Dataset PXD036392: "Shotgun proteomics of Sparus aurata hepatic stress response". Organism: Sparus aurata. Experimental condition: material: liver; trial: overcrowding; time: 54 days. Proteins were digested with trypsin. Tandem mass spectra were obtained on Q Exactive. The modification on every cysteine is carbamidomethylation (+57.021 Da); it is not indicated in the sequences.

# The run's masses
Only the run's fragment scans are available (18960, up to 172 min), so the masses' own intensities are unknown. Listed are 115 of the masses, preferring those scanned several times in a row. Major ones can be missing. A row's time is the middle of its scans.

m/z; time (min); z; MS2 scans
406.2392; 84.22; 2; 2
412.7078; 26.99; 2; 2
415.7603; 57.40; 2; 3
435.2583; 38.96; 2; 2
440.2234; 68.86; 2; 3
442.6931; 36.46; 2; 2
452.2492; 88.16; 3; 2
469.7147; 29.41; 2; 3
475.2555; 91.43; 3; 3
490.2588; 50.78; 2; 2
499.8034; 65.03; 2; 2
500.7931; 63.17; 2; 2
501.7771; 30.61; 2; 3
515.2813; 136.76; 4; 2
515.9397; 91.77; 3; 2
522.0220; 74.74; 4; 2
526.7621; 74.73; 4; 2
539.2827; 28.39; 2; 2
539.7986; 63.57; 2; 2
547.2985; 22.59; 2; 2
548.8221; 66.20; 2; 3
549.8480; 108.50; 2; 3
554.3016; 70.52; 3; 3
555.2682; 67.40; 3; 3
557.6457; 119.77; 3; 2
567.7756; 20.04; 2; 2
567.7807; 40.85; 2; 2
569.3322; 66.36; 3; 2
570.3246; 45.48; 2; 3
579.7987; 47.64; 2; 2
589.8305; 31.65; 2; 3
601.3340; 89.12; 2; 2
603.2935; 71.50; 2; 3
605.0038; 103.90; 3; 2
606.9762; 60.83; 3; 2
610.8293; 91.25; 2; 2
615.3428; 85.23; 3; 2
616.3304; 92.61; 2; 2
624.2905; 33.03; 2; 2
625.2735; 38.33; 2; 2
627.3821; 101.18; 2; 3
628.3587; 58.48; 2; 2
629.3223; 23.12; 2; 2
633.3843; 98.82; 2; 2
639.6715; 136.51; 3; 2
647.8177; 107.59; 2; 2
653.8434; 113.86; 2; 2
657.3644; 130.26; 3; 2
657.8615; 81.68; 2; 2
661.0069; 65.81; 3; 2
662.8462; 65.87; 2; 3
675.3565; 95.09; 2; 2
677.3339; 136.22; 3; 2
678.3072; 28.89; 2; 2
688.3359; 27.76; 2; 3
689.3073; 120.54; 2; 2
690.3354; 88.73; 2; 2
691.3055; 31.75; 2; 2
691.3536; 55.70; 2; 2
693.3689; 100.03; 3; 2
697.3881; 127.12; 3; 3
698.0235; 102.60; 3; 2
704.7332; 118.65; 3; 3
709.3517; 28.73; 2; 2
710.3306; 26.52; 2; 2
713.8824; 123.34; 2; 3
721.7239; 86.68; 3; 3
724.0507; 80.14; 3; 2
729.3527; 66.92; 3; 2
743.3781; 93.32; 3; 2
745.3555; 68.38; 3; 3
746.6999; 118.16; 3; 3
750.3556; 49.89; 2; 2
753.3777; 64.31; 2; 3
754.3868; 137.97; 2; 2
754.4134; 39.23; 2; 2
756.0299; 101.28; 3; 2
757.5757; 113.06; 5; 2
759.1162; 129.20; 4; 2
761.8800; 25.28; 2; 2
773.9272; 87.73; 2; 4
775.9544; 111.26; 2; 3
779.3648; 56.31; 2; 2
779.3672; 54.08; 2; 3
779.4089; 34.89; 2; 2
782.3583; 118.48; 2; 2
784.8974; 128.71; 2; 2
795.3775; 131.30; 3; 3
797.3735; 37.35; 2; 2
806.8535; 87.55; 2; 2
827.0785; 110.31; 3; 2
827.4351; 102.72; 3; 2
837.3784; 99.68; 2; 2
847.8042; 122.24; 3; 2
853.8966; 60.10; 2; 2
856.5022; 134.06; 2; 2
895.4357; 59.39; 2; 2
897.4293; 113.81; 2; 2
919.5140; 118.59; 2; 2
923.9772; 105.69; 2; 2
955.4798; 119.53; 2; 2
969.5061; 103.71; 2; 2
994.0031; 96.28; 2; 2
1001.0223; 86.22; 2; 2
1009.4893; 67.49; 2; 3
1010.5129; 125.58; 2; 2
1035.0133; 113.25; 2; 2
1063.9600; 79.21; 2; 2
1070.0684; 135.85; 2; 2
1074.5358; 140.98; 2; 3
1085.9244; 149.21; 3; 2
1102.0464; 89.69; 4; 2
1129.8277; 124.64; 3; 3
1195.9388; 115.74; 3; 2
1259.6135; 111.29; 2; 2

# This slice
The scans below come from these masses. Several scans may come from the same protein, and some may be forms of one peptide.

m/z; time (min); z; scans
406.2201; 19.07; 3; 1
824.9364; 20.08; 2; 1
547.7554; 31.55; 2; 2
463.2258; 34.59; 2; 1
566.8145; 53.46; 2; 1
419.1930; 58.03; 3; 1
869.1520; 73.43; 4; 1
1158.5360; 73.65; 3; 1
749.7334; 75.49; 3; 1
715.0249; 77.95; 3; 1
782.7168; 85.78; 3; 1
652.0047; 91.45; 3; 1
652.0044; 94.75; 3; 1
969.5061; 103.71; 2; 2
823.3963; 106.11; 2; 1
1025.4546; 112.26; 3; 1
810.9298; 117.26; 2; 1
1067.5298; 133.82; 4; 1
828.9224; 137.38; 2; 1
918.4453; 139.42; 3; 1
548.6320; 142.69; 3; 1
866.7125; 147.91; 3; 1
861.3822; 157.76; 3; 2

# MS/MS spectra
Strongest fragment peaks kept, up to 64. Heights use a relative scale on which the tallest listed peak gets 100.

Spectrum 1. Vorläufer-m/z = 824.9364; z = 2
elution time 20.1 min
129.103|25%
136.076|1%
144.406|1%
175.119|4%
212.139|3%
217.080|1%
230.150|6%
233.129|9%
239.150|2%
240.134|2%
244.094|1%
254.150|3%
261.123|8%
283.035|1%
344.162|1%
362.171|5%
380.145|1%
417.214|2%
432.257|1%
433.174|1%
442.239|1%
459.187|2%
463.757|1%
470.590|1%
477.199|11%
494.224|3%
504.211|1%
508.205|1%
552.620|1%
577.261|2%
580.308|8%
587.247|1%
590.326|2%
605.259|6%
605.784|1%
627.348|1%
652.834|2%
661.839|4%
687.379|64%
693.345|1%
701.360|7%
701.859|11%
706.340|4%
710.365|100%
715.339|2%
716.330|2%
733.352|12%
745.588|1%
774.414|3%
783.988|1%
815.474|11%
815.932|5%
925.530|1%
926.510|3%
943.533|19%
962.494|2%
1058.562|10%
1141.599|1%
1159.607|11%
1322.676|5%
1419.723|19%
Peptide call: TKPYTDQKPGTSGLR
Match confidence: secure
Protein: Phosphoglucomutase 1 (efcab7, A0A671W698)
Identified fragments:
129.103|25% "n/a"
136.076|1% "imm. Y"
144.406|1% "n/a"
175.119|4% "y(1)"
212.139|3% "b(2)-H2O"
217.080|1% "TD internal"
230.150|6% "b(2)"
233.129|9% "PY-CO internal"
239.150|2% "n/a"
240.134|2% "n/a"
244.094|1% "DQ internal"
254.150|3% "n/a"
261.123|8% "PY internal"
283.035|1% "n/a"
344.162|1% "PYT-H2O internal"
362.171|5% "PYT internal"
380.145|1% "YTD internal"
417.214|2% "n/a"
432.257|1% "y(4)"
433.174|1% "n/a"
442.239|1% "n/a"
459.187|2% "n/a"
463.757|1% "y(9)-NH3^2"
470.590|1% "n/a"
477.199|11% "PYTD internal"
494.224|3% "n/a"
504.211|1% "n/a"
508.205|1% "YTDQ internal"
552.620|1% "n/a"
577.261|2% "n/a"
580.308|8% "y(11)^2"
587.247|1% "n/a"
590.326|2% "y(6)"
605.259|6% "PYTDQ internal"
605.784|1% "n/a"
627.348|1% "n/a"
652.834|2% "b(12)^2"
661.839|4% "y(12)^2"
687.379|64% "y(7)"
693.345|1% "n/a"
701.360|7% "y(13)-H2O^2"
701.859|11% "n/a"
706.340|4% "b(6)"
710.365|100% "y(13)^2"
715.339|2% "n/a"
716.330|2% "n/a"
733.352|12% "PYTDQK internal"
745.588|1% "n/a"
774.414|3% "y(14)^2"
783.988|1% "n/a"
815.474|11% "y(8)"
815.932|5% "parent-H2O^2"
925.530|1% "y(9)-H2O"
926.510|3% "y(9)-NH3"
943.533|19% "y(9)"
962.494|2% "b(8)"
1058.562|10% "y(10)"
1141.599|1% "y(11)-H2O"
1159.607|11% "y(11)"
1322.676|5% "y(12)"
1419.723|19% "y(13)"

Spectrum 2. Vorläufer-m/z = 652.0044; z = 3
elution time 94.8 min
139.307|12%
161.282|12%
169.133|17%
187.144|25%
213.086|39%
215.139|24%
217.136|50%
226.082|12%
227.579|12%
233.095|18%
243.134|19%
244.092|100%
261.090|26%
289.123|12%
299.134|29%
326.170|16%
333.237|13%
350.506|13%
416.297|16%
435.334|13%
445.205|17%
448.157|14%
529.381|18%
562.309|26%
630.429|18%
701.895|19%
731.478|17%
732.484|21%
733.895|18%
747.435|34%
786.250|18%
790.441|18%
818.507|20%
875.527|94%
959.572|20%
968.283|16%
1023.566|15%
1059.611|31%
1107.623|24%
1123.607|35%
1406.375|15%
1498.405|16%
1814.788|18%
Peptide call: GGEMIETLTM(ox)GSTTLIRK
Match confidence: secure
Protein: Fatty acid-binding protein, liver-type (Q4QY75)
Identified fragments:
139.307|12% "n/a"
161.282|12% "n/a"
169.133|17% "n/a"
187.144|25% "n/a"
213.086|39% "n/a"
215.139|24% "n/a"
217.136|50% "n/a"
226.082|12% "b(3)-H2O"
227.579|12% "n/a"
233.095|18% "n/a"
243.134|19% "n/a"
244.092|100% "b(3)"
261.090|26% "n/a"
289.123|12% "n/a"
299.134|29% "n/a"
326.170|16% "n/a"
333.237|13% "n/a"
350.506|13% "n/a"
416.297|16% "y(3)"
435.334|13% "n/a"
445.205|17% "n/a"
448.157|14% "n/a"
529.381|18% "y(4)"
562.309|26% "y(10)^2"
630.429|18% "y(5)"
701.895|19% "y(13)-CH4SO^2"
731.478|17% "y(6)"
732.484|21% "n/a"
733.895|18% "y(13)^2"
747.435|34% "n/a"
786.250|18% "n/a"
790.441|18% "y(14)^2"
818.507|20% "y(7)"
875.527|94% "y(8)"
959.572|20% "n/a"
968.283|16% "n/a"
1023.566|15% "n/a"
1059.611|31% "y(10)-CH4SO"
1107.623|24% "n/a"
1123.607|35% "y(10)"
1406.375|15% "n/a"
1498.405|16% "n/a"
1814.788|18% "n/a"

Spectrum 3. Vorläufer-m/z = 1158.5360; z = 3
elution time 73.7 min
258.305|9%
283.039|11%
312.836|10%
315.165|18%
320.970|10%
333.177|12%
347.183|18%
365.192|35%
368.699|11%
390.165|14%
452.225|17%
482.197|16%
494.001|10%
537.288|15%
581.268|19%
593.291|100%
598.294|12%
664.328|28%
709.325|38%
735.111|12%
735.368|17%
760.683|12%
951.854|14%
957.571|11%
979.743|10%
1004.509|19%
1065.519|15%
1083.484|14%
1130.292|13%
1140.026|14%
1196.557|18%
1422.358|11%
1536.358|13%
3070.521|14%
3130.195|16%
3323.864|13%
Peptide call: NIHSEQPVVSQEYTDNGHEIMGSSVAAPYEGK
Match confidence: probable
Protein: Paraoxonase (LOC115567495, A0A671TVX3)
Identified fragments:
258.305|9% "n/a"
283.039|11% "n/a"
312.836|10% "n/a"
315.165|18% "y(3)-H2O"
320.970|10% "n/a"
333.177|12% "y(3)"
347.183|18% "b(3)-H2O"
365.192|35% "b(3)"
368.699|11% "n/a"
390.165|14% "PYE internal"
452.225|17% "b(4)"
482.197|16% "HSEQ internal"
494.001|10% "n/a"
537.288|15% "n/a"
581.268|19% "b(5)"
593.291|100% "y(5)"
598.294|12% "n/a"
664.328|28% "y(6)"
709.325|38% "b(6)"
735.111|12% "n/a"
735.368|17% "y(7)"
760.683|12% "n/a"
951.854|14% "n/a"
957.571|11% "n/a"
979.743|10% "n/a"
1004.509|19% "b(9)"
1065.519|15% "y(11)"
1083.484|14% "n/a"
1130.292|13% "n/a"
1140.026|14% "n/a"
1196.557|18% "y(12)"
1422.358|11% "n/a"
1536.358|13% "n/a"
3070.521|14% "n/a"
3130.195|16% "n/a"
3323.864|13% "n/a"

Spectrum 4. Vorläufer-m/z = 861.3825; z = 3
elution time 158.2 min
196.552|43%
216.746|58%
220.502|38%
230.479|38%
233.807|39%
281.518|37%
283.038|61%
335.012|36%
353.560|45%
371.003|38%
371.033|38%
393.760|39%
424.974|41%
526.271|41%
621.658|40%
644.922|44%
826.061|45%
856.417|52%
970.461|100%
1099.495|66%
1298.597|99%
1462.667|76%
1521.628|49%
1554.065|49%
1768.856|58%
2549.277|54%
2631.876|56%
Peptide call: (ac)-MDFNGTWQVYAQENYEEFLR
Match confidence: uncertain
Protein: Fatty acid-binding protein, liver-type (Q4QY75), if the peptide is right
Identified fragments:
196.552|43% "n/a"
216.746|58% "n/a"
220.502|38% "n/a"
230.479|38% "n/a"
233.807|39% "n/a"
281.518|37% "n/a"
283.038|61% "n/a"
335.012|36% "n/a"
353.560|45% "n/a"
371.003|38% "n/a"
371.033|38% "n/a"
393.760|39% "n/a"
424.974|41% "n/a"
526.271|41% "n/a"
621.658|40% "n/a"
644.922|44% "n/a"
826.061|45% "n/a"
856.417|52% "y(6)"
970.461|100% "y(7)"
1099.495|66% "y(8)"
1298.597|99% "y(10)"
1462.667|76% "n/a"
1521.628|49% "n/a"
1554.065|49% "n/a"
1768.856|58% "n/a"
2549.277|54% "n/a"
2631.876|56% "n/a"

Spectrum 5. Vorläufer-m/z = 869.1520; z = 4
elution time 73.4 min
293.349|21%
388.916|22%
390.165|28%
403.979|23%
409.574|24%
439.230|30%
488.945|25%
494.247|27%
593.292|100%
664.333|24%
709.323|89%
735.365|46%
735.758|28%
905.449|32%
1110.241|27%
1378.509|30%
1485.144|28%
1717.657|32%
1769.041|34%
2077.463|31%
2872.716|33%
Same neutral mass as scan 3, at another charge and at about the same time. Recurring here: scan 3's b(6), y(5), y(6) and y(7).
Peptide call: NIHSEQPVVSQEYTDNGHEIMGSSVAAPYEGK
Match confidence: uncertain
Protein: Paraoxonase (LOC115567495, A0A671TVX3), if the peptide is right
Identified fragments:
293.349|21% "n/a"
388.916|22% "n/a"
390.165|28% "PYE internal"
403.979|23% "n/a"
409.574|24% "n/a"
439.230|30% "n/a"
488.945|25% "n/a"
494.247|27% "b(9)-NH3^2"
593.292|100% "y(5)"
664.333|24% "y(6)"
709.323|89% "b(6)"
735.365|46% "y(7)"
735.758|28% "n/a"
905.449|32% "b(8)"
1110.241|27% "n/a"
1378.509|30% "n/a"
1485.144|28% "n/a"
1717.657|32% "n/a"
1769.041|34% "n/a"
2077.463|31% "n/a"
2872.716|33% "n/a"

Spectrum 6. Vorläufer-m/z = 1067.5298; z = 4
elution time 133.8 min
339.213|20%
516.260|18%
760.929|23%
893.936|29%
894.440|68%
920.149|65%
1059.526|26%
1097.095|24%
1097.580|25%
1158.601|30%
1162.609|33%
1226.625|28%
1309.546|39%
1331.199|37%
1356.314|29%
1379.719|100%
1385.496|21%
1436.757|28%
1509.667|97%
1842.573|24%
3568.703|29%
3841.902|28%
Peptide call: SIDDLDEEENHVLPPLEESQVTQELREEVQGPPQVIR
Match confidence: uncertain
Protein: Acyl-CoA-binding domain-containing protein 5 (ACBD5, A0A671WJU3), if the peptide is right
Identified fragments:
339.213|20% "n/a"
516.260|18% "n/a"
760.929|23% "y(13)^2"
893.936|29% "n/a"
894.440|68% "n/a"
920.149|65% "y(24)^3"
1059.526|26% "n/a"
1097.095|24% "n/a"
1097.580|25% "n/a"
1158.601|30% "n/a"
1162.609|33% "n/a"
1226.625|28% "n/a"
1309.546|39% "n/a"
1331.199|37% "y(23)^2"
1356.314|29% "n/a"
1379.719|100% "y(24)^2"
1385.496|21% "n/a"
1436.757|28% "n/a"
1509.667|97% "b(13)"
1842.573|24% "n/a"
3568.703|29% "n/a"
3841.902|28% "n/a"

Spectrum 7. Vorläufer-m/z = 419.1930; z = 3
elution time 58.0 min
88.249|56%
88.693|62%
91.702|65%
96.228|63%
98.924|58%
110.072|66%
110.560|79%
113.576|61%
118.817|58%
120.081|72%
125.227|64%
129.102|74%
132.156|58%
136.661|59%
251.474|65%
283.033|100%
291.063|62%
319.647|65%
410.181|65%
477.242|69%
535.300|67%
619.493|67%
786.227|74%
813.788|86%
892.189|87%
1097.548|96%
Peptide call: KPFMCDLCGK
Match confidence: uncertain
Protein: C2H2-type domain-containing protein (A0A671UBR9), if the peptide is right
Identified fragments:
88.249|56% "n/a"
88.693|62% "n/a"
91.702|65% "n/a"
96.228|63% "n/a"
98.924|58% "n/a"
110.072|66% "n/a"
110.560|79% "n/a"
113.576|61% "n/a"
118.817|58% "n/a"
120.081|72% "imm. F"
125.227|64% "n/a"
129.102|74% "y(1)-H2O"
132.156|58% "n/a"
136.661|59% "n/a"
251.474|65% "n/a"
283.033|100% "n/a"
291.063|62% "n/a"
319.647|65% "n/a"
410.181|65% "n/a"
477.242|69% "y(4)"
535.300|67% "n/a"
619.493|67% "n/a"
786.227|74% "n/a"
813.788|86% "n/a"
892.189|87% "n/a"
1097.548|96% "n/a"

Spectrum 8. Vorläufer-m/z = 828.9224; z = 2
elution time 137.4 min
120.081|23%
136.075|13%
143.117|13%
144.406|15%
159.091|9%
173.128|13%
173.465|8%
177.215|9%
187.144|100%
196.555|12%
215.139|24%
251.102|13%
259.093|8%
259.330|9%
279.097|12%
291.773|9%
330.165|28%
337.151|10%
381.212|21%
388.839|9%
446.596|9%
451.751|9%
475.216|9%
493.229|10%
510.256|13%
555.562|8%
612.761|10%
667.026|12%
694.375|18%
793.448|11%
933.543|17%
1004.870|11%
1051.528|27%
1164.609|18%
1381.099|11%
Peptide call: TIDYLEEVAIEYAK
Match confidence: secure
Protein: Trifunctional enzyme subunit alpha, mitochondrial (HADHA, A0A671Z208)
Identified fragments:
120.081|23% "n/a"
136.075|13% "imm. Y"
143.117|13% "n/a"
144.406|15% "n/a"
159.091|9% "n/a"
173.128|13% "n/a"
173.465|8% "n/a"
177.215|9% "n/a"
187.144|100% "a(2)"
196.555|12% "n/a"
215.139|24% "b(2)"
251.102|13% "DY-CO internal"
259.093|8% "EE internal"
259.330|9% "n/a"
279.097|12% "DY internal"
291.773|9% "n/a"
330.165|28% "b(3)"
337.151|10% "n/a"
381.212|21% "y(3)"
388.839|9% "n/a"
446.596|9% "n/a"
451.751|9% "n/a"
475.216|9% "b(4)-H2O"
493.229|10% "b(4)"
510.256|13% "y(4)"
555.562|8% "n/a"
612.761|10% "n/a"
667.026|12% "n/a"
694.375|18% "y(6)"
793.448|11% "y(7)"
933.543|17% "n/a"
1004.870|11% "n/a"
1051.528|27% "y(9)"
1164.609|18% "y(10)"
1381.099|11% "n/a"

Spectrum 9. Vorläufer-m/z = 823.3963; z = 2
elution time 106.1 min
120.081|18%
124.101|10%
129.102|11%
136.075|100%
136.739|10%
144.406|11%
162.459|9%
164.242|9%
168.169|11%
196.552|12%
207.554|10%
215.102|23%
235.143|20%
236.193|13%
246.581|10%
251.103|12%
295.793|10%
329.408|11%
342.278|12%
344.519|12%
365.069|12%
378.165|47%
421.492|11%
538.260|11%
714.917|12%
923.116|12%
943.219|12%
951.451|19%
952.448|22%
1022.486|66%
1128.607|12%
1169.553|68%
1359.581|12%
Peptide call: VDYVFAENGLEAYR
Match confidence: probable
Protein: Phosphomannomutase (PMM2, A0A671UVY5)
Identified fragments:
120.081|18% "imm. F"
124.101|10% "n/a"
129.102|11% "n/a"
136.075|100% "imm. Y"
136.739|10% "n/a"
144.406|11% "n/a"
162.459|9% "n/a"
164.242|9% "n/a"
168.169|11% "n/a"
196.552|12% "n/a"
207.554|10% "n/a"
215.102|23% "b(2)"
235.143|20% "n/a"
236.193|13% "n/a"
246.581|10% "n/a"
251.103|12% "n/a"
295.793|10% "n/a"
329.408|11% "n/a"
342.278|12% "n/a"
344.519|12% "n/a"
365.069|12% "n/a"
378.165|47% "b(3)"
421.492|11% "n/a"
538.260|11% "y(4)"
714.917|12% "n/a"
923.116|12% "n/a"
943.219|12% "n/a"
951.451|19% "y(8)"
952.448|22% "y(8)+i"
1022.486|66% "y(9)"
1128.607|12% "n/a"
1169.553|68% "y(10)"
1359.581|12% "n/a"

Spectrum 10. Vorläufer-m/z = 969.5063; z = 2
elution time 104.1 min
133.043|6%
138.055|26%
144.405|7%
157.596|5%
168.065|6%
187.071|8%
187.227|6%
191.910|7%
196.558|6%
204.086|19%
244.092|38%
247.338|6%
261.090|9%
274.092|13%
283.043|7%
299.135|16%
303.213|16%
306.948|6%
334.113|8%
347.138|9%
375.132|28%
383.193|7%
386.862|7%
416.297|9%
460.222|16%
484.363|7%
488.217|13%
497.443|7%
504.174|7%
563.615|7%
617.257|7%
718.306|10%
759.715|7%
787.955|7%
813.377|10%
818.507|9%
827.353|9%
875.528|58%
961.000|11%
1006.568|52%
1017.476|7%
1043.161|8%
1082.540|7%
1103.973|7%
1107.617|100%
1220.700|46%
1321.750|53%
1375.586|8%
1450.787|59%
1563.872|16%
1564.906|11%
Compared with scan 2, this peptide measures about 15.99 Da lighter. Recurring here: that scan's b(3), y(3), y(7) and y(8). Shifted by that mass: that scan's y(10) to 1107.617.
Peptide call: GGEMIETLTMGSTTLIRK
Match confidence: secure
Protein: Fatty acid-binding protein, liver-type (Q4QY75)
Identified fragments:
133.043|6% "n/a"
138.055|26% "n/a"
144.405|7% "n/a"
157.596|5% "n/a"
168.065|6% "n/a"
187.071|8% "GE internal"
187.227|6% "n/a"
191.910|7% "n/a"
196.558|6% "n/a"
204.086|19% "n/a"
244.092|38% "b(3)"
247.338|6% "n/a"
261.090|9% "EM internal"
274.092|13% "n/a"
283.043|7% "n/a"
299.135|16% "n/a"
303.213|16% "y(2)"
306.948|6% "n/a"
334.113|8% "n/a"
347.138|9% "a(4)"
375.132|28% "b(4)"
383.193|7% "n/a"
386.862|7% "n/a"
416.297|9% "y(3)"
460.222|16% "a(5)"
484.363|7% "n/a"
488.217|13% "b(5)"
497.443|7% "n/a"
504.174|7% "n/a"
563.615|7% "n/a"
617.257|7% "b(6)"
718.306|10% "b(7)"
759.715|7% "n/a"
787.955|7% "n/a"
813.377|10% "b(8)-H2O"
818.507|9% "y(7)"
827.353|9% "n/a"
875.528|58% "y(8)"
961.000|11% "n/a"
1006.568|52% "y(9)"
1017.476|7% "n/a"
1043.161|8% "n/a"
1082.540|7% "n/a"
1103.973|7% "n/a"
1107.617|100% "y(10)"
1220.700|46% "y(11)"
1321.750|53% "y(12)"
1375.586|8% "n/a"
1450.787|59% "y(13)"
1563.872|16% "y(14)"
1564.906|11% "n/a"

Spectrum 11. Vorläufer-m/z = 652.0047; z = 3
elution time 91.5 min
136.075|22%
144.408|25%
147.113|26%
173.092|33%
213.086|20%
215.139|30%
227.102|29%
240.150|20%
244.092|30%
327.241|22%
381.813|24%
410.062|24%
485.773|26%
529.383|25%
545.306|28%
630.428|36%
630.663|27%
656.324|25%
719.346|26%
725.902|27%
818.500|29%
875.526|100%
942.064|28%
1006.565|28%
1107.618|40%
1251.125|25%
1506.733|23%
The same precursor as scan 2, but 3 min earlier. A modification may sit on another residue here, which would move the fragments between the two sites. Shared peaks include scan 2's b(3), y(4), y(5), y(7) and y(8).
Peptide call: GGEM(ox)IETLTMGSTTLIRK
Match confidence: secure
Protein: Fatty acid-binding protein, liver-type (Q4QY75)
Identified fragments:
136.075|22% "n/a"
144.408|25% "n/a"
147.113|26% "y(1)"
173.092|33% "n/a"
213.086|20% "n/a"
215.139|30% "TL internal"
227.102|29% "n/a"
240.150|20% "n/a"
244.092|30% "b(3)"
327.241|22% "n/a"
381.813|24% "n/a"
410.062|24% "n/a"
485.773|26% "n/a"
529.383|25% "y(4)"
545.306|28% "y(10)-H2O^2"
630.428|36% "y(5)"
630.663|27% "n/a"
656.324|25% "n/a"
719.346|26% "n/a"
725.902|27% "y(13)^2"
818.500|29% "y(7)"
875.526|100% "y(8)"
942.064|28% "n/a"
1006.565|28% "y(9)"
1107.618|40% "y(10)"
1251.125|25% "n/a"
1506.733|23% "n/a"

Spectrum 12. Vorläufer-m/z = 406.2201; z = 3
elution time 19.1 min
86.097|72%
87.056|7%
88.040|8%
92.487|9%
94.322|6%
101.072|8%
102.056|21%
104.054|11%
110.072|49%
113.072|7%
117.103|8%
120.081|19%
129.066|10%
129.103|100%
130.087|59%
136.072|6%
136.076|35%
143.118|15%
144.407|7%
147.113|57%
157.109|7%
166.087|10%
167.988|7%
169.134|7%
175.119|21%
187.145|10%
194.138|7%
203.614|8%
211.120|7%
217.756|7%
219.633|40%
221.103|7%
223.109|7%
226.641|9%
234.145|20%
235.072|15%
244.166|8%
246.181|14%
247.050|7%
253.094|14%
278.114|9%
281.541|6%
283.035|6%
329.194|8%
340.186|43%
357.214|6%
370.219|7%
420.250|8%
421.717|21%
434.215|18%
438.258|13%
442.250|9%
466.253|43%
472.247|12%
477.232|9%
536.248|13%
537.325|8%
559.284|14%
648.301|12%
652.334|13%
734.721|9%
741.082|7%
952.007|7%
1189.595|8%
Peptide call: ARTHVNYEVK
Match confidence: secure
Protein: Trifunctional enzyme subunit alpha, mitochondrial (HADHA, A0A671Z208)
Identified fragments:
86.097|72% "n/a"
87.056|7% "imm. N"
88.040|8% "n/a"
92.487|9% "n/a"
94.322|6% "n/a"
101.072|8% "n/a"
102.056|21% "imm. E"
104.054|11% "n/a"
110.072|49% "imm. H"
113.072|7% "n/a"
117.103|8% "n/a"
120.081|19% "n/a"
129.066|10% "n/a"
129.103|100% "y(1)-H2O"
130.087|59% "y(1)-NH3"
136.072|6% "n/a"
136.076|35% "imm. Y"
143.118|15% "n/a"
144.407|7% "n/a"
147.113|57% "y(1)"
157.109|7% "n/a"
166.087|10% "n/a"
167.988|7% "n/a"
169.134|7% "n/a"
175.119|21% "n/a"
187.145|10% "n/a"
194.138|7% "n/a"
203.614|8% "n/a"
211.120|7% "b(2)-NH3"
217.756|7% "n/a"
219.633|40% "n/a"
221.103|7% "n/a"
223.109|7% "n/a"
226.641|9% "n/a"
234.145|20% "n/a"
235.072|15% "n/a"
244.166|8% "n/a"
246.181|14% "y(2)"
247.050|7% "n/a"
253.094|14% "n/a"
278.114|9% "n/a"
281.541|6% "n/a"
283.035|6% "n/a"
329.194|8% "b(3)"
340.186|43% "b(6)^2"
357.214|6% "y(3)-H2O"
370.219|7% "n/a"
420.250|8% "n/a"
421.717|21% "b(7)^2"
434.215|18% "n/a"
438.258|13% "a(4)"
442.250|9% "n/a"
466.253|43% "b(4)"
472.247|12% "n/a"
477.232|9% "b(8)-H2O^2"
536.248|13% "n/a"
537.325|8% "n/a"
559.284|14% "n/a"
648.301|12% "n/a"
652.334|13% "y(5)"
734.721|9% "n/a"
741.082|7% "n/a"
952.007|7% "n/a"
1189.595|8% "n/a"

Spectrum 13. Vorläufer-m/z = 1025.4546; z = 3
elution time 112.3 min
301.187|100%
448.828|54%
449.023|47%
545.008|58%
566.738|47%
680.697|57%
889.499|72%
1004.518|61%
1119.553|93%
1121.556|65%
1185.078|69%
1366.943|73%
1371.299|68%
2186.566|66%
Peptide call: FAGYVTSIAANEQEDDDEDDSSTSLLGPK
Match confidence: uncertain
Protein: Splicing factor 3B subunit 1 (SF3B1, A0A671YK81), if the peptide is right
Identified fragments:
301.187|100% "y(3)"
448.828|54% "n/a"
449.023|47% "n/a"
545.008|58% "n/a"
566.738|47% "n/a"
680.697|57% "n/a"
889.499|72% "y(9)"
1004.518|61% "y(10)"
1119.553|93% "y(11)"
1121.556|65% "n/a"
1185.078|69% "n/a"
1366.943|73% "n/a"
1371.299|68% "n/a"
2186.566|66% "n/a"

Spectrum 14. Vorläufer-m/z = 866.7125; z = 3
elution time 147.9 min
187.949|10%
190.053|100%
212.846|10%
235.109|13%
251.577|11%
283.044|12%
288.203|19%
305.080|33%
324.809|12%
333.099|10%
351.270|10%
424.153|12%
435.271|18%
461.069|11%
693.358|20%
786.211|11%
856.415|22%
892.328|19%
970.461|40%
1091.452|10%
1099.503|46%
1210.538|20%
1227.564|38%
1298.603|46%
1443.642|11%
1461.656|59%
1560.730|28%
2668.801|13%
Peptide call: (ac)-M(ox)DFNGTWQVYAQENYEEFLR
Match confidence: secure
Protein: Fatty acid-binding protein, liver-type (Q4QY75)
Identified fragments:
187.949|10% "n/a"
190.053|100% "b(1)"
212.846|10% "n/a"
235.109|13% "YA internal"
251.577|11% "n/a"
283.044|12% "n/a"
288.203|19% "y(2)"
305.080|33% "b(2)"
324.809|12% "n/a"
333.099|10% "n/a"
351.270|10% "n/a"
424.153|12% "a(3)"
435.271|18% "y(3)"
461.069|11% "n/a"
693.358|20% "y(5)"
786.211|11% "n/a"
856.415|22% "y(6)"
892.328|19% "b(7)-H2O"
970.461|40% "y(7)"
1091.452|10% "n/a"
1099.503|46% "y(8)"
1210.538|20% "y(9)-NH3"
1227.564|38% "y(9)"
1298.603|46% "y(10)"
1443.642|11% "y(11)-H2O"
1461.656|59% "y(11)"
1560.730|28% "y(12)"
2668.801|13% "n/a"

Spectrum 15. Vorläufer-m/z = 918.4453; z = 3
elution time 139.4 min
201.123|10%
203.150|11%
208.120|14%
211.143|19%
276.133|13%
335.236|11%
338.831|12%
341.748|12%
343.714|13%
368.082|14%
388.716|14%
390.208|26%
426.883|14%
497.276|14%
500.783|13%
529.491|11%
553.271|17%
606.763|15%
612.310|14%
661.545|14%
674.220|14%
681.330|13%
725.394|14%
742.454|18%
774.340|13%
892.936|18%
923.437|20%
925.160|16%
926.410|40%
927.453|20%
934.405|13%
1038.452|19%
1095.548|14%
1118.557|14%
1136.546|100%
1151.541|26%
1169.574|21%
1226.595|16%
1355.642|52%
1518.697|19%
Peptide call: DIFVHISDIEGEYVPIEGDEVSYK
Match confidence: probable
Protein: Calcium regulated heat stable protein 1 (carhsp1, A0A671XST8)
Identified fragments:
201.123|10% "a(2)"
203.150|11% "n/a"
208.120|14% "n/a"
211.143|19% "PI internal"
276.133|13% "n/a"
335.236|11% "n/a"
338.831|12% "n/a"
341.748|12% "n/a"
343.714|13% "n/a"
368.082|14% "n/a"
388.716|14% "n/a"
390.208|26% "n/a"
426.883|14% "n/a"
497.276|14% "n/a"
500.783|13% "n/a"
529.491|11% "n/a"
553.271|17% "n/a"
606.763|15% "n/a"
612.310|14% "b(5)"
661.545|14% "n/a"
674.220|14% "n/a"
681.330|13% "n/a"
725.394|14% "b(6)"
742.454|18% "n/a"
774.340|13% "n/a"
892.936|18% "n/a"
923.437|20% "n/a"
925.160|16% "n/a"
926.410|40% "y(8)"
927.453|20% "b(8)"
934.405|13% "n/a"
1038.452|19% "n/a"
1095.548|14% "n/a"
1118.557|14% "n/a"
1136.546|100% "y(10)"
1151.541|26% "n/a"
1169.574|21% "b(10)"
1226.595|16% "b(11)"
1355.642|52% "b(12)"
1518.697|19% "b(13)"
Probably mixed in: SSDTENGFDTFQQFLDNQQYTNR/3 at m/z 919.07, with 390.208 = y(3) | 553.271 = y(4) | 681.330 = y(5) | 1038.452 = y(8) | 1151.541 = y(9)

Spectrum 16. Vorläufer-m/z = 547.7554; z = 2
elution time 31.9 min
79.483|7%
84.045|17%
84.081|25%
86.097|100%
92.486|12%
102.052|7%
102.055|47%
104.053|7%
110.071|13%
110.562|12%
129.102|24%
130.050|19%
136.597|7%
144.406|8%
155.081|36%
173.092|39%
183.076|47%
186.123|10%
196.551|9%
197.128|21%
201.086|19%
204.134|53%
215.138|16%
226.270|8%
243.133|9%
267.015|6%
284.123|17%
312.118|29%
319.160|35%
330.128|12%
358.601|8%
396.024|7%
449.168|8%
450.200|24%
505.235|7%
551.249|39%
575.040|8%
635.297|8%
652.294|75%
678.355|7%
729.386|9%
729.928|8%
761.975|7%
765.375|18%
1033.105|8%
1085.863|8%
Peptide call: EAEITTMDGK
Match confidence: secure
Protein: Fatty acid-binding protein, liver-type (Q4QY75)
Identified fragments:
79.483|7% "n/a"
84.045|17% "imm. E-H2O"
84.081|25% "imm. K-NH3"
86.097|100% "imm. L/I"
92.486|12% "n/a"
102.052|7% "n/a"
102.055|47% "a(1)"
104.053|7% "imm. M"
110.071|13% "n/a"
110.562|12% "n/a"
129.102|24% "y(1)-H2O"
130.050|19% "n/a"
136.597|7% "n/a"
144.406|8% "n/a"
155.081|36% "n/a"
173.092|39% "a(2)"
183.076|47% "b(2)-H2O"
186.123|10% "y(2)-H2O"
196.551|9% "n/a"
197.128|21% "IT-H2O internal"
201.086|19% "b(2)"
204.134|53% "y(2)"
215.138|16% "IT internal"
226.270|8% "n/a"
243.133|9% "EI internal"
267.015|6% "n/a"
284.123|17% "n/a"
312.118|29% "b(3)-H2O"
319.160|35% "y(3)"
330.128|12% "b(3)"
358.601|8% "n/a"
396.024|7% "n/a"
449.168|8% "TTMD internal"
450.200|24% "y(4)"
505.235|7% "n/a"
551.249|39% "y(5)"
575.040|8% "n/a"
635.297|8% "n/a"
652.294|75% "y(6)"
678.355|7% "n/a"
729.386|9% "n/a"
729.928|8% "n/a"
761.975|7% "n/a"
765.375|18% "y(7)"
1033.105|8% "n/a"
1085.863|8% "n/a"

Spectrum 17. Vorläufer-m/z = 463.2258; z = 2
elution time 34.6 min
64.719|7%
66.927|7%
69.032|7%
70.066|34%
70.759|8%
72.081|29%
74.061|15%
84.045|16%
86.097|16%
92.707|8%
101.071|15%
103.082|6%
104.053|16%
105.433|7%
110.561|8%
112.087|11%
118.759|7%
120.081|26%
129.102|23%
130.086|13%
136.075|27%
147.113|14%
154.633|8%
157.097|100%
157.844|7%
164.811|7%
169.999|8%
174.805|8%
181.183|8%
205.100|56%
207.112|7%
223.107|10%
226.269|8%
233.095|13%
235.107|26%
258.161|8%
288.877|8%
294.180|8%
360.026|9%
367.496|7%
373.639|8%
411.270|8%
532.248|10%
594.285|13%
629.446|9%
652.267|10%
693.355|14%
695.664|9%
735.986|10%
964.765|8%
Peptide call: TMVDQGFK
Match confidence: secure
Protein: Trifunctional enzyme subunit alpha, mitochondrial (HADHA, A0A671Z208)
Identified fragments:
64.719|7% "n/a"
66.927|7% "n/a"
69.032|7% "n/a"
70.066|34% "n/a"
70.759|8% "n/a"
72.081|29% "imm. V"
74.061|15% "a(1)"
84.045|16% "imm. Q-NH3"
86.097|16% "n/a"
92.707|8% "n/a"
101.071|15% "imm. Q"
103.082|6% "n/a"
104.053|16% "imm. M"
105.433|7% "n/a"
110.561|8% "n/a"
112.087|11% "n/a"
118.759|7% "n/a"
120.081|26% "imm. F"
129.102|23% "y(1)-H2O"
130.086|13% "y(1)-NH3"
136.075|27% "n/a"
147.113|14% "y(1)"
154.633|8% "n/a"
157.097|100% "n/a"
157.844|7% "n/a"
164.811|7% "n/a"
169.999|8% "n/a"
174.805|8% "n/a"
181.183|8% "n/a"
205.100|56% "a(2)"
207.112|7% "n/a"
223.107|10% "n/a"
226.269|8% "n/a"
233.095|13% "b(2)"
235.107|26% "n/a"
258.161|8% "n/a"
288.877|8% "n/a"
294.180|8% "y(2)"
360.026|9% "n/a"
367.496|7% "n/a"
373.639|8% "n/a"
411.270|8% "n/a"
532.248|10% "n/a"
594.285|13% "y(5)"
629.446|9% "n/a"
652.267|10% "n/a"
693.355|14% "y(6)"
695.664|9% "n/a"
735.986|10% "n/a"
964.765|8% "n/a"

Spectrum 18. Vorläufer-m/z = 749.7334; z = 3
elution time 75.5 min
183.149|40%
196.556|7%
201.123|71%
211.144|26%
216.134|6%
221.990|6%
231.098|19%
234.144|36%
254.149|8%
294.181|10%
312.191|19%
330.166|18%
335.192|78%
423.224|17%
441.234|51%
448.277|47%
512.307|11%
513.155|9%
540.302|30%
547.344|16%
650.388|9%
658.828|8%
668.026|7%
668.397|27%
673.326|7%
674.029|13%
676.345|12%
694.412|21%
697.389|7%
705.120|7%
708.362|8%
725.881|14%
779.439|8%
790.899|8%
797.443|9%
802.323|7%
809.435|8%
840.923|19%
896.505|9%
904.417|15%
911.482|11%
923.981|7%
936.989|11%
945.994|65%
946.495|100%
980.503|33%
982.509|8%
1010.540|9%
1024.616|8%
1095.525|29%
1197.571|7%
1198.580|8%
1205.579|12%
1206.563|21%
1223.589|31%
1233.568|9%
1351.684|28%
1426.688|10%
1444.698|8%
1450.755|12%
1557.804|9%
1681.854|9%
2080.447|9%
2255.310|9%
Peptide call: DIKPITEVKQN(deam)GNDFVITSK
Match confidence: secure
Protein: Fatty acid-binding protein, liver-type (Q4QY75)
Identified fragments:
183.149|40% "PI-CO internal"
196.556|7% "n/a"
201.123|71% "a(2)"
211.144|26% "PI internal"
216.134|6% "y(2)-H2O"
221.990|6% "n/a"
231.098|19% "TE internal"
234.144|36% "y(2)"
254.149|8% "n/a"
294.181|10% "PIT-H2O internal"
312.191|19% "PIT internal"
330.166|18% "TEV internal"
335.192|78% "y(3)"
423.224|17% "n/a"
441.234|51% "PITE internal"
448.277|47% "y(4)"
512.307|11% "n/a"
513.155|9% "n/a"
540.302|30% "PITEV internal"
547.344|16% "y(5)"
650.388|9% "b(6)-H2O"
658.828|8% "n/a"
668.026|7% "n/a"
668.397|27% "b(6)"
673.326|7% "n/a"
674.029|13% "n/a"
676.345|12% "y(12)^2"
694.412|21% "y(6)"
697.389|7% "n/a"
705.120|7% "n/a"
708.362|8% "n/a"
725.881|14% "y(13)^2"
779.439|8% "n/a"
790.899|8% "n/a"
797.443|9% "b(7)"
802.323|7% "n/a"
809.435|8% "y(7)"
840.923|19% "y(15)^2"
896.505|9% "b(8)"
904.417|15% "n/a"
911.482|11% "n/a"
923.981|7% "n/a"
936.989|11% "y(17)-H2O^2"
945.994|65% "y(17)^2"
946.495|100% "y(17)^2+i"
980.503|33% "y(9)"
982.509|8% "n/a"
1010.540|9% "n/a"
1024.616|8% "n/a"
1095.525|29% "y(10)"
1197.571|7% "n/a"
1198.580|8% "n/a"
1205.579|12% "y(11)-H2O"
1206.563|21% "y(11)-NH3"
1223.589|31% "y(11)"
1233.568|9% "n/a"
1351.684|28% "y(12)"
1426.688|10% "n/a"
1444.698|8% "n/a"
1450.755|12% "y(13)"
1557.804|9% "n/a"
1681.854|9% "n/a"
2080.447|9% "n/a"
2255.310|9% "n/a"

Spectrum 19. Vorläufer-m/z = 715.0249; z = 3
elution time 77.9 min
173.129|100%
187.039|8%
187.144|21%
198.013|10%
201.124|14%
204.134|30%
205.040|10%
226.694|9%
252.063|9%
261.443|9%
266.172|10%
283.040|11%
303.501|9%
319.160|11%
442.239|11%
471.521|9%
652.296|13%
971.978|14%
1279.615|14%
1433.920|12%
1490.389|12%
Relative to scan 16, the neutral mass is about 1048.56 Da heavier. The peaks in common include scan 16's y(2), y(3) and y(6).
Peptide call: TVTNSFTIGKEAEITTMDGK
Match confidence: probable
Protein: Fatty acid-binding protein, liver-type (Q4QY75)
Identified fragments:
173.129|100% "a(2)"
187.039|8% "n/a"
187.144|21% "n/a"
198.013|10% "n/a"
201.124|14% "b(2)"
204.134|30% "y(2)"
205.040|10% "n/a"
226.694|9% "n/a"
252.063|9% "n/a"
261.443|9% "n/a"
266.172|10% "n/a"
283.040|11% "n/a"
303.501|9% "n/a"
319.160|11% "y(3)"
442.239|11% "n/a"
471.521|9% "n/a"
652.296|13% "y(6)"
971.978|14% "y(18)^2"
1279.615|14% "y(12)"
1433.920|12% "n/a"
1490.389|12% "n/a"

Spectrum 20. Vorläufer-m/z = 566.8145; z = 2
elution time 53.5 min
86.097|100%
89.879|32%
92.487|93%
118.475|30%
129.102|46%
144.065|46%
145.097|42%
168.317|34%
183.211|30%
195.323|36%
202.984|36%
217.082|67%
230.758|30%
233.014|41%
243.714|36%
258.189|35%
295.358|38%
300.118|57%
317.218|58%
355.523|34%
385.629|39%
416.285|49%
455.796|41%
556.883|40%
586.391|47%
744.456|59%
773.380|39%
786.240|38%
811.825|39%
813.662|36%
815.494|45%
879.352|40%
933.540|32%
Peptide call: DTTASAVAVGLK
Match confidence: secure
Protein: Trifunctional enzyme subunit alpha, mitochondrial (HADHA, A0A671Z208)
Identified fragments:
86.097|100% "imm. L/I"
89.879|32% "n/a"
92.487|93% "n/a"
118.475|30% "n/a"
129.102|46% "y(1)-H2O"
144.065|46% "n/a"
145.097|42% "n/a"
168.317|34% "n/a"
183.211|30% "n/a"
195.323|36% "n/a"
202.984|36% "n/a"
217.082|67% "b(2)"
230.758|30% "n/a"
233.014|41% "n/a"
243.714|36% "n/a"
258.189|35% "n/a"
295.358|38% "n/a"
300.118|57% "b(3)-H2O"
317.218|58% "y(3)"
355.523|34% "n/a"
385.629|39% "n/a"
416.285|49% "y(4)"
455.796|41% "n/a"
556.883|40% "n/a"
586.391|47% "y(6)"
744.456|59% "y(8)"
773.380|39% "n/a"
786.240|38% "n/a"
811.825|39% "n/a"
813.662|36% "n/a"
815.494|45% "y(9)"
879.352|40% "n/a"
933.540|32% "n/a"

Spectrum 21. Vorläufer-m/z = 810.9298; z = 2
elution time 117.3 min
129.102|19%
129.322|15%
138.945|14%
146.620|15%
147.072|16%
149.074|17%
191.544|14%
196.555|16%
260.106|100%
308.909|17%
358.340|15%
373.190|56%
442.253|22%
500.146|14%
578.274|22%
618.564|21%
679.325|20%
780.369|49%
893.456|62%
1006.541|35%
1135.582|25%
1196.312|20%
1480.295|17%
Peptide call: MQLLEIITTDQTSK
Match confidence: secure
Protein: Trifunctional enzyme subunit alpha, mitochondrial (HADHA, A0A671Z208)
Identified fragments:
129.102|19% "y(1)-H2O"
129.322|15% "n/a"
138.945|14% "n/a"
146.620|15% "n/a"
147.072|16% "n/a"
149.074|17% "n/a"
191.544|14% "n/a"
196.555|16% "n/a"
260.106|100% "b(2)"
308.909|17% "n/a"
358.340|15% "n/a"
373.190|56% "b(3)"
442.253|22% "n/a"
500.146|14% "n/a"
578.274|22% "y(5)"
618.564|21% "n/a"
679.325|20% "y(6)"
780.369|49% "y(7)"
893.456|62% "y(8)"
1006.541|35% "y(9)"
1135.582|25% "y(10)"
1196.312|20% "n/a"
1480.295|17% "n/a"

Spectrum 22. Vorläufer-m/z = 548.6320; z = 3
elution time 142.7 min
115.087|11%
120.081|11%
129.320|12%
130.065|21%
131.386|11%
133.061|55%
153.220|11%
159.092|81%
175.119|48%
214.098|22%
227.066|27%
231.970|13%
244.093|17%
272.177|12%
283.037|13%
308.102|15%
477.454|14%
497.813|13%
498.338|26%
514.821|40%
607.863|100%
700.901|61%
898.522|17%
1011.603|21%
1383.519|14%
Peptide call: DQWWLNFRPLLR
Match confidence: probable
Protein: ATP-dependent 6-phosphofructokinase (PFKL, A0A671Z490)
Identified fragments:
115.087|11% "n/a"
120.081|11% "imm. F"
129.320|12% "n/a"
130.065|21% "n/a"
131.386|11% "n/a"
133.061|55% "n/a"
153.220|11% "n/a"
159.092|81% "imm. W"
175.119|48% "y(1)"
214.098|22% "n/a"
227.066|27% "b(2)-NH3"
231.970|13% "n/a"
244.093|17% "b(2)"
272.177|12% "n/a"
283.037|13% "n/a"
308.102|15% "n/a"
477.454|14% "n/a"
497.813|13% "n/a"
498.338|26% "y(4)"
514.821|40% "y(8)^2"
607.863|100% "y(9)^2"
700.901|61% "y(10)^2"
898.522|17% "y(7)-NH3"
1011.603|21% "y(8)-NH3"
1383.519|14% "n/a"

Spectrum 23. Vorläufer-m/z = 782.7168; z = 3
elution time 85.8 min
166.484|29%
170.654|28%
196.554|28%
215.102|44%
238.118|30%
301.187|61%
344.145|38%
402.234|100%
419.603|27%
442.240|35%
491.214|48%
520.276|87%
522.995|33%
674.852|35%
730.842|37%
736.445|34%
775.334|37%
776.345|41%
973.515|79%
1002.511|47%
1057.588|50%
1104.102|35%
Peptide call: SRWDETPASQMGSSTPLLTPGK
Match confidence: uncertain
Protein: Splicing factor 3B subunit 1 (SF3B1, A0A671YK81), if the peptide is right
Identified fragments:
166.484|29% "n/a"
170.654|28% "n/a"
196.554|28% "n/a"
215.102|44% "n/a"
238.118|30% "n/a"
301.187|61% "y(3)"
344.145|38% "n/a"
402.234|100% "y(4)"
419.603|27% "n/a"
442.240|35% "n/a"
491.214|48% "n/a"
520.276|87% "n/a"
522.995|33% "n/a"
674.852|35% "n/a"
730.842|37% "n/a"
736.445|34% "n/a"
775.334|37% "b(6)"
776.345|41% "n/a"
973.515|79% "n/a"
1002.511|47% "n/a"
1057.588|50% "y(11)"
1104.102|35% "n/a"

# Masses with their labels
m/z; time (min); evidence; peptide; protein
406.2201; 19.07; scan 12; ARTHVNYEVK; HADHA
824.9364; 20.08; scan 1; TKPYTDQKPGTSGLR; efcab7
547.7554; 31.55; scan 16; EAEITTMDGK; Fatty acid-binding protein, liver-type (Q4QY75)
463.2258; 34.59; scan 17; TMVDQGFK; HADHA
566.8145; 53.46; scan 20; DTTASAVAVGLK; HADHA
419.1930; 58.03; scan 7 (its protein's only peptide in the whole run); KPFMCDLCGK (uncertain); C2H2-type domain-containing protein (A0A671UBR9), if the peptide is right (rests on one peptide)
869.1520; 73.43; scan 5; NIHSEQPVVSQEYTDNGHEIMGSSVAAPYEGK (uncertain); Paraoxonase (A0A671TVX3), if the peptide is right
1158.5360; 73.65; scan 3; NIHSEQPVVSQEYTDNGHEIMGSSVAAPYEGK; Paraoxonase (A0A671TVX3)
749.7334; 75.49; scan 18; DIKPITEVKQN(deam)GNDFVITSK; Fatty acid-binding protein, liver-type (Q4QY75)
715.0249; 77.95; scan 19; TVTNSFTIGKEAEITTMDGK; Fatty acid-binding protein, liver-type (Q4QY75)
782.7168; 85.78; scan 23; SRWDETPASQMGSSTPLLTPGK (uncertain); SF3B1, if the peptide is right
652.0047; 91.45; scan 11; GGEM(ox)IETLTMGSTTLIRK; Fatty acid-binding protein, liver-type (Q4QY75)
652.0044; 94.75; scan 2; GGEMIETLTM(ox)GSTTLIRK; Fatty acid-binding protein, liver-type (Q4QY75)
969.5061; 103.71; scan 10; GGEMIETLTMGSTTLIRK; Fatty acid-binding protein, liver-type (Q4QY75)
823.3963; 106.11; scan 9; VDYVFAENGLEAYR; PMM2
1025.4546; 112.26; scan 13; FAGYVTSIAANEQEDDDEDDSSTSLLGPK (uncertain); SF3B1, if the peptide is right
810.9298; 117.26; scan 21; MQLLEIITTDQTSK; HADHA
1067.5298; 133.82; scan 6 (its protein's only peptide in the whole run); SIDDLDEEENHVLPPLEESQVTQELREEVQGPPQVIR (uncertain); ACBD5, if the peptide is right (rests on one peptide)
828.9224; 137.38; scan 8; TIDYLEEVAIEYAK; HADHA
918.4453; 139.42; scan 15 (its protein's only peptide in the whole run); DIFVHISDIEGEYVPIEGDEVSYK; carhsp1 (rests on one peptide)
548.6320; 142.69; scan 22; DQWWLNFRPLLR; PFKL
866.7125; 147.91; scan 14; (ac)-M(ox)DFNGTWQVYAQENYEEFLR; Fatty acid-binding protein, liver-type (Q4QY75)
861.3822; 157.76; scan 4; (ac)-MDFNGTWQVYAQENYEEFLR (uncertain); Fatty acid-binding protein, liver-type (Q4QY75), if the peptide is right

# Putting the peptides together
- Scans 2, 10, 11, 14, 16, 18 and 19: 5 peptides of Fatty acid-binding protein, liver-type (Q4QY75). These scans cover residues 1-20, 34-53, 58-77 and 105-122 of its 126 residues. Scan 4 may belong here too.
- Scans 8, 12, 17, 20 and 21: 5 peptides of Trifunctional enzyme subunit alpha, mitochondrial (HADHA, A0A671Z208). These scans cover residues 37-46, 236-249, 506-531 and 621-628 of its 763 residues.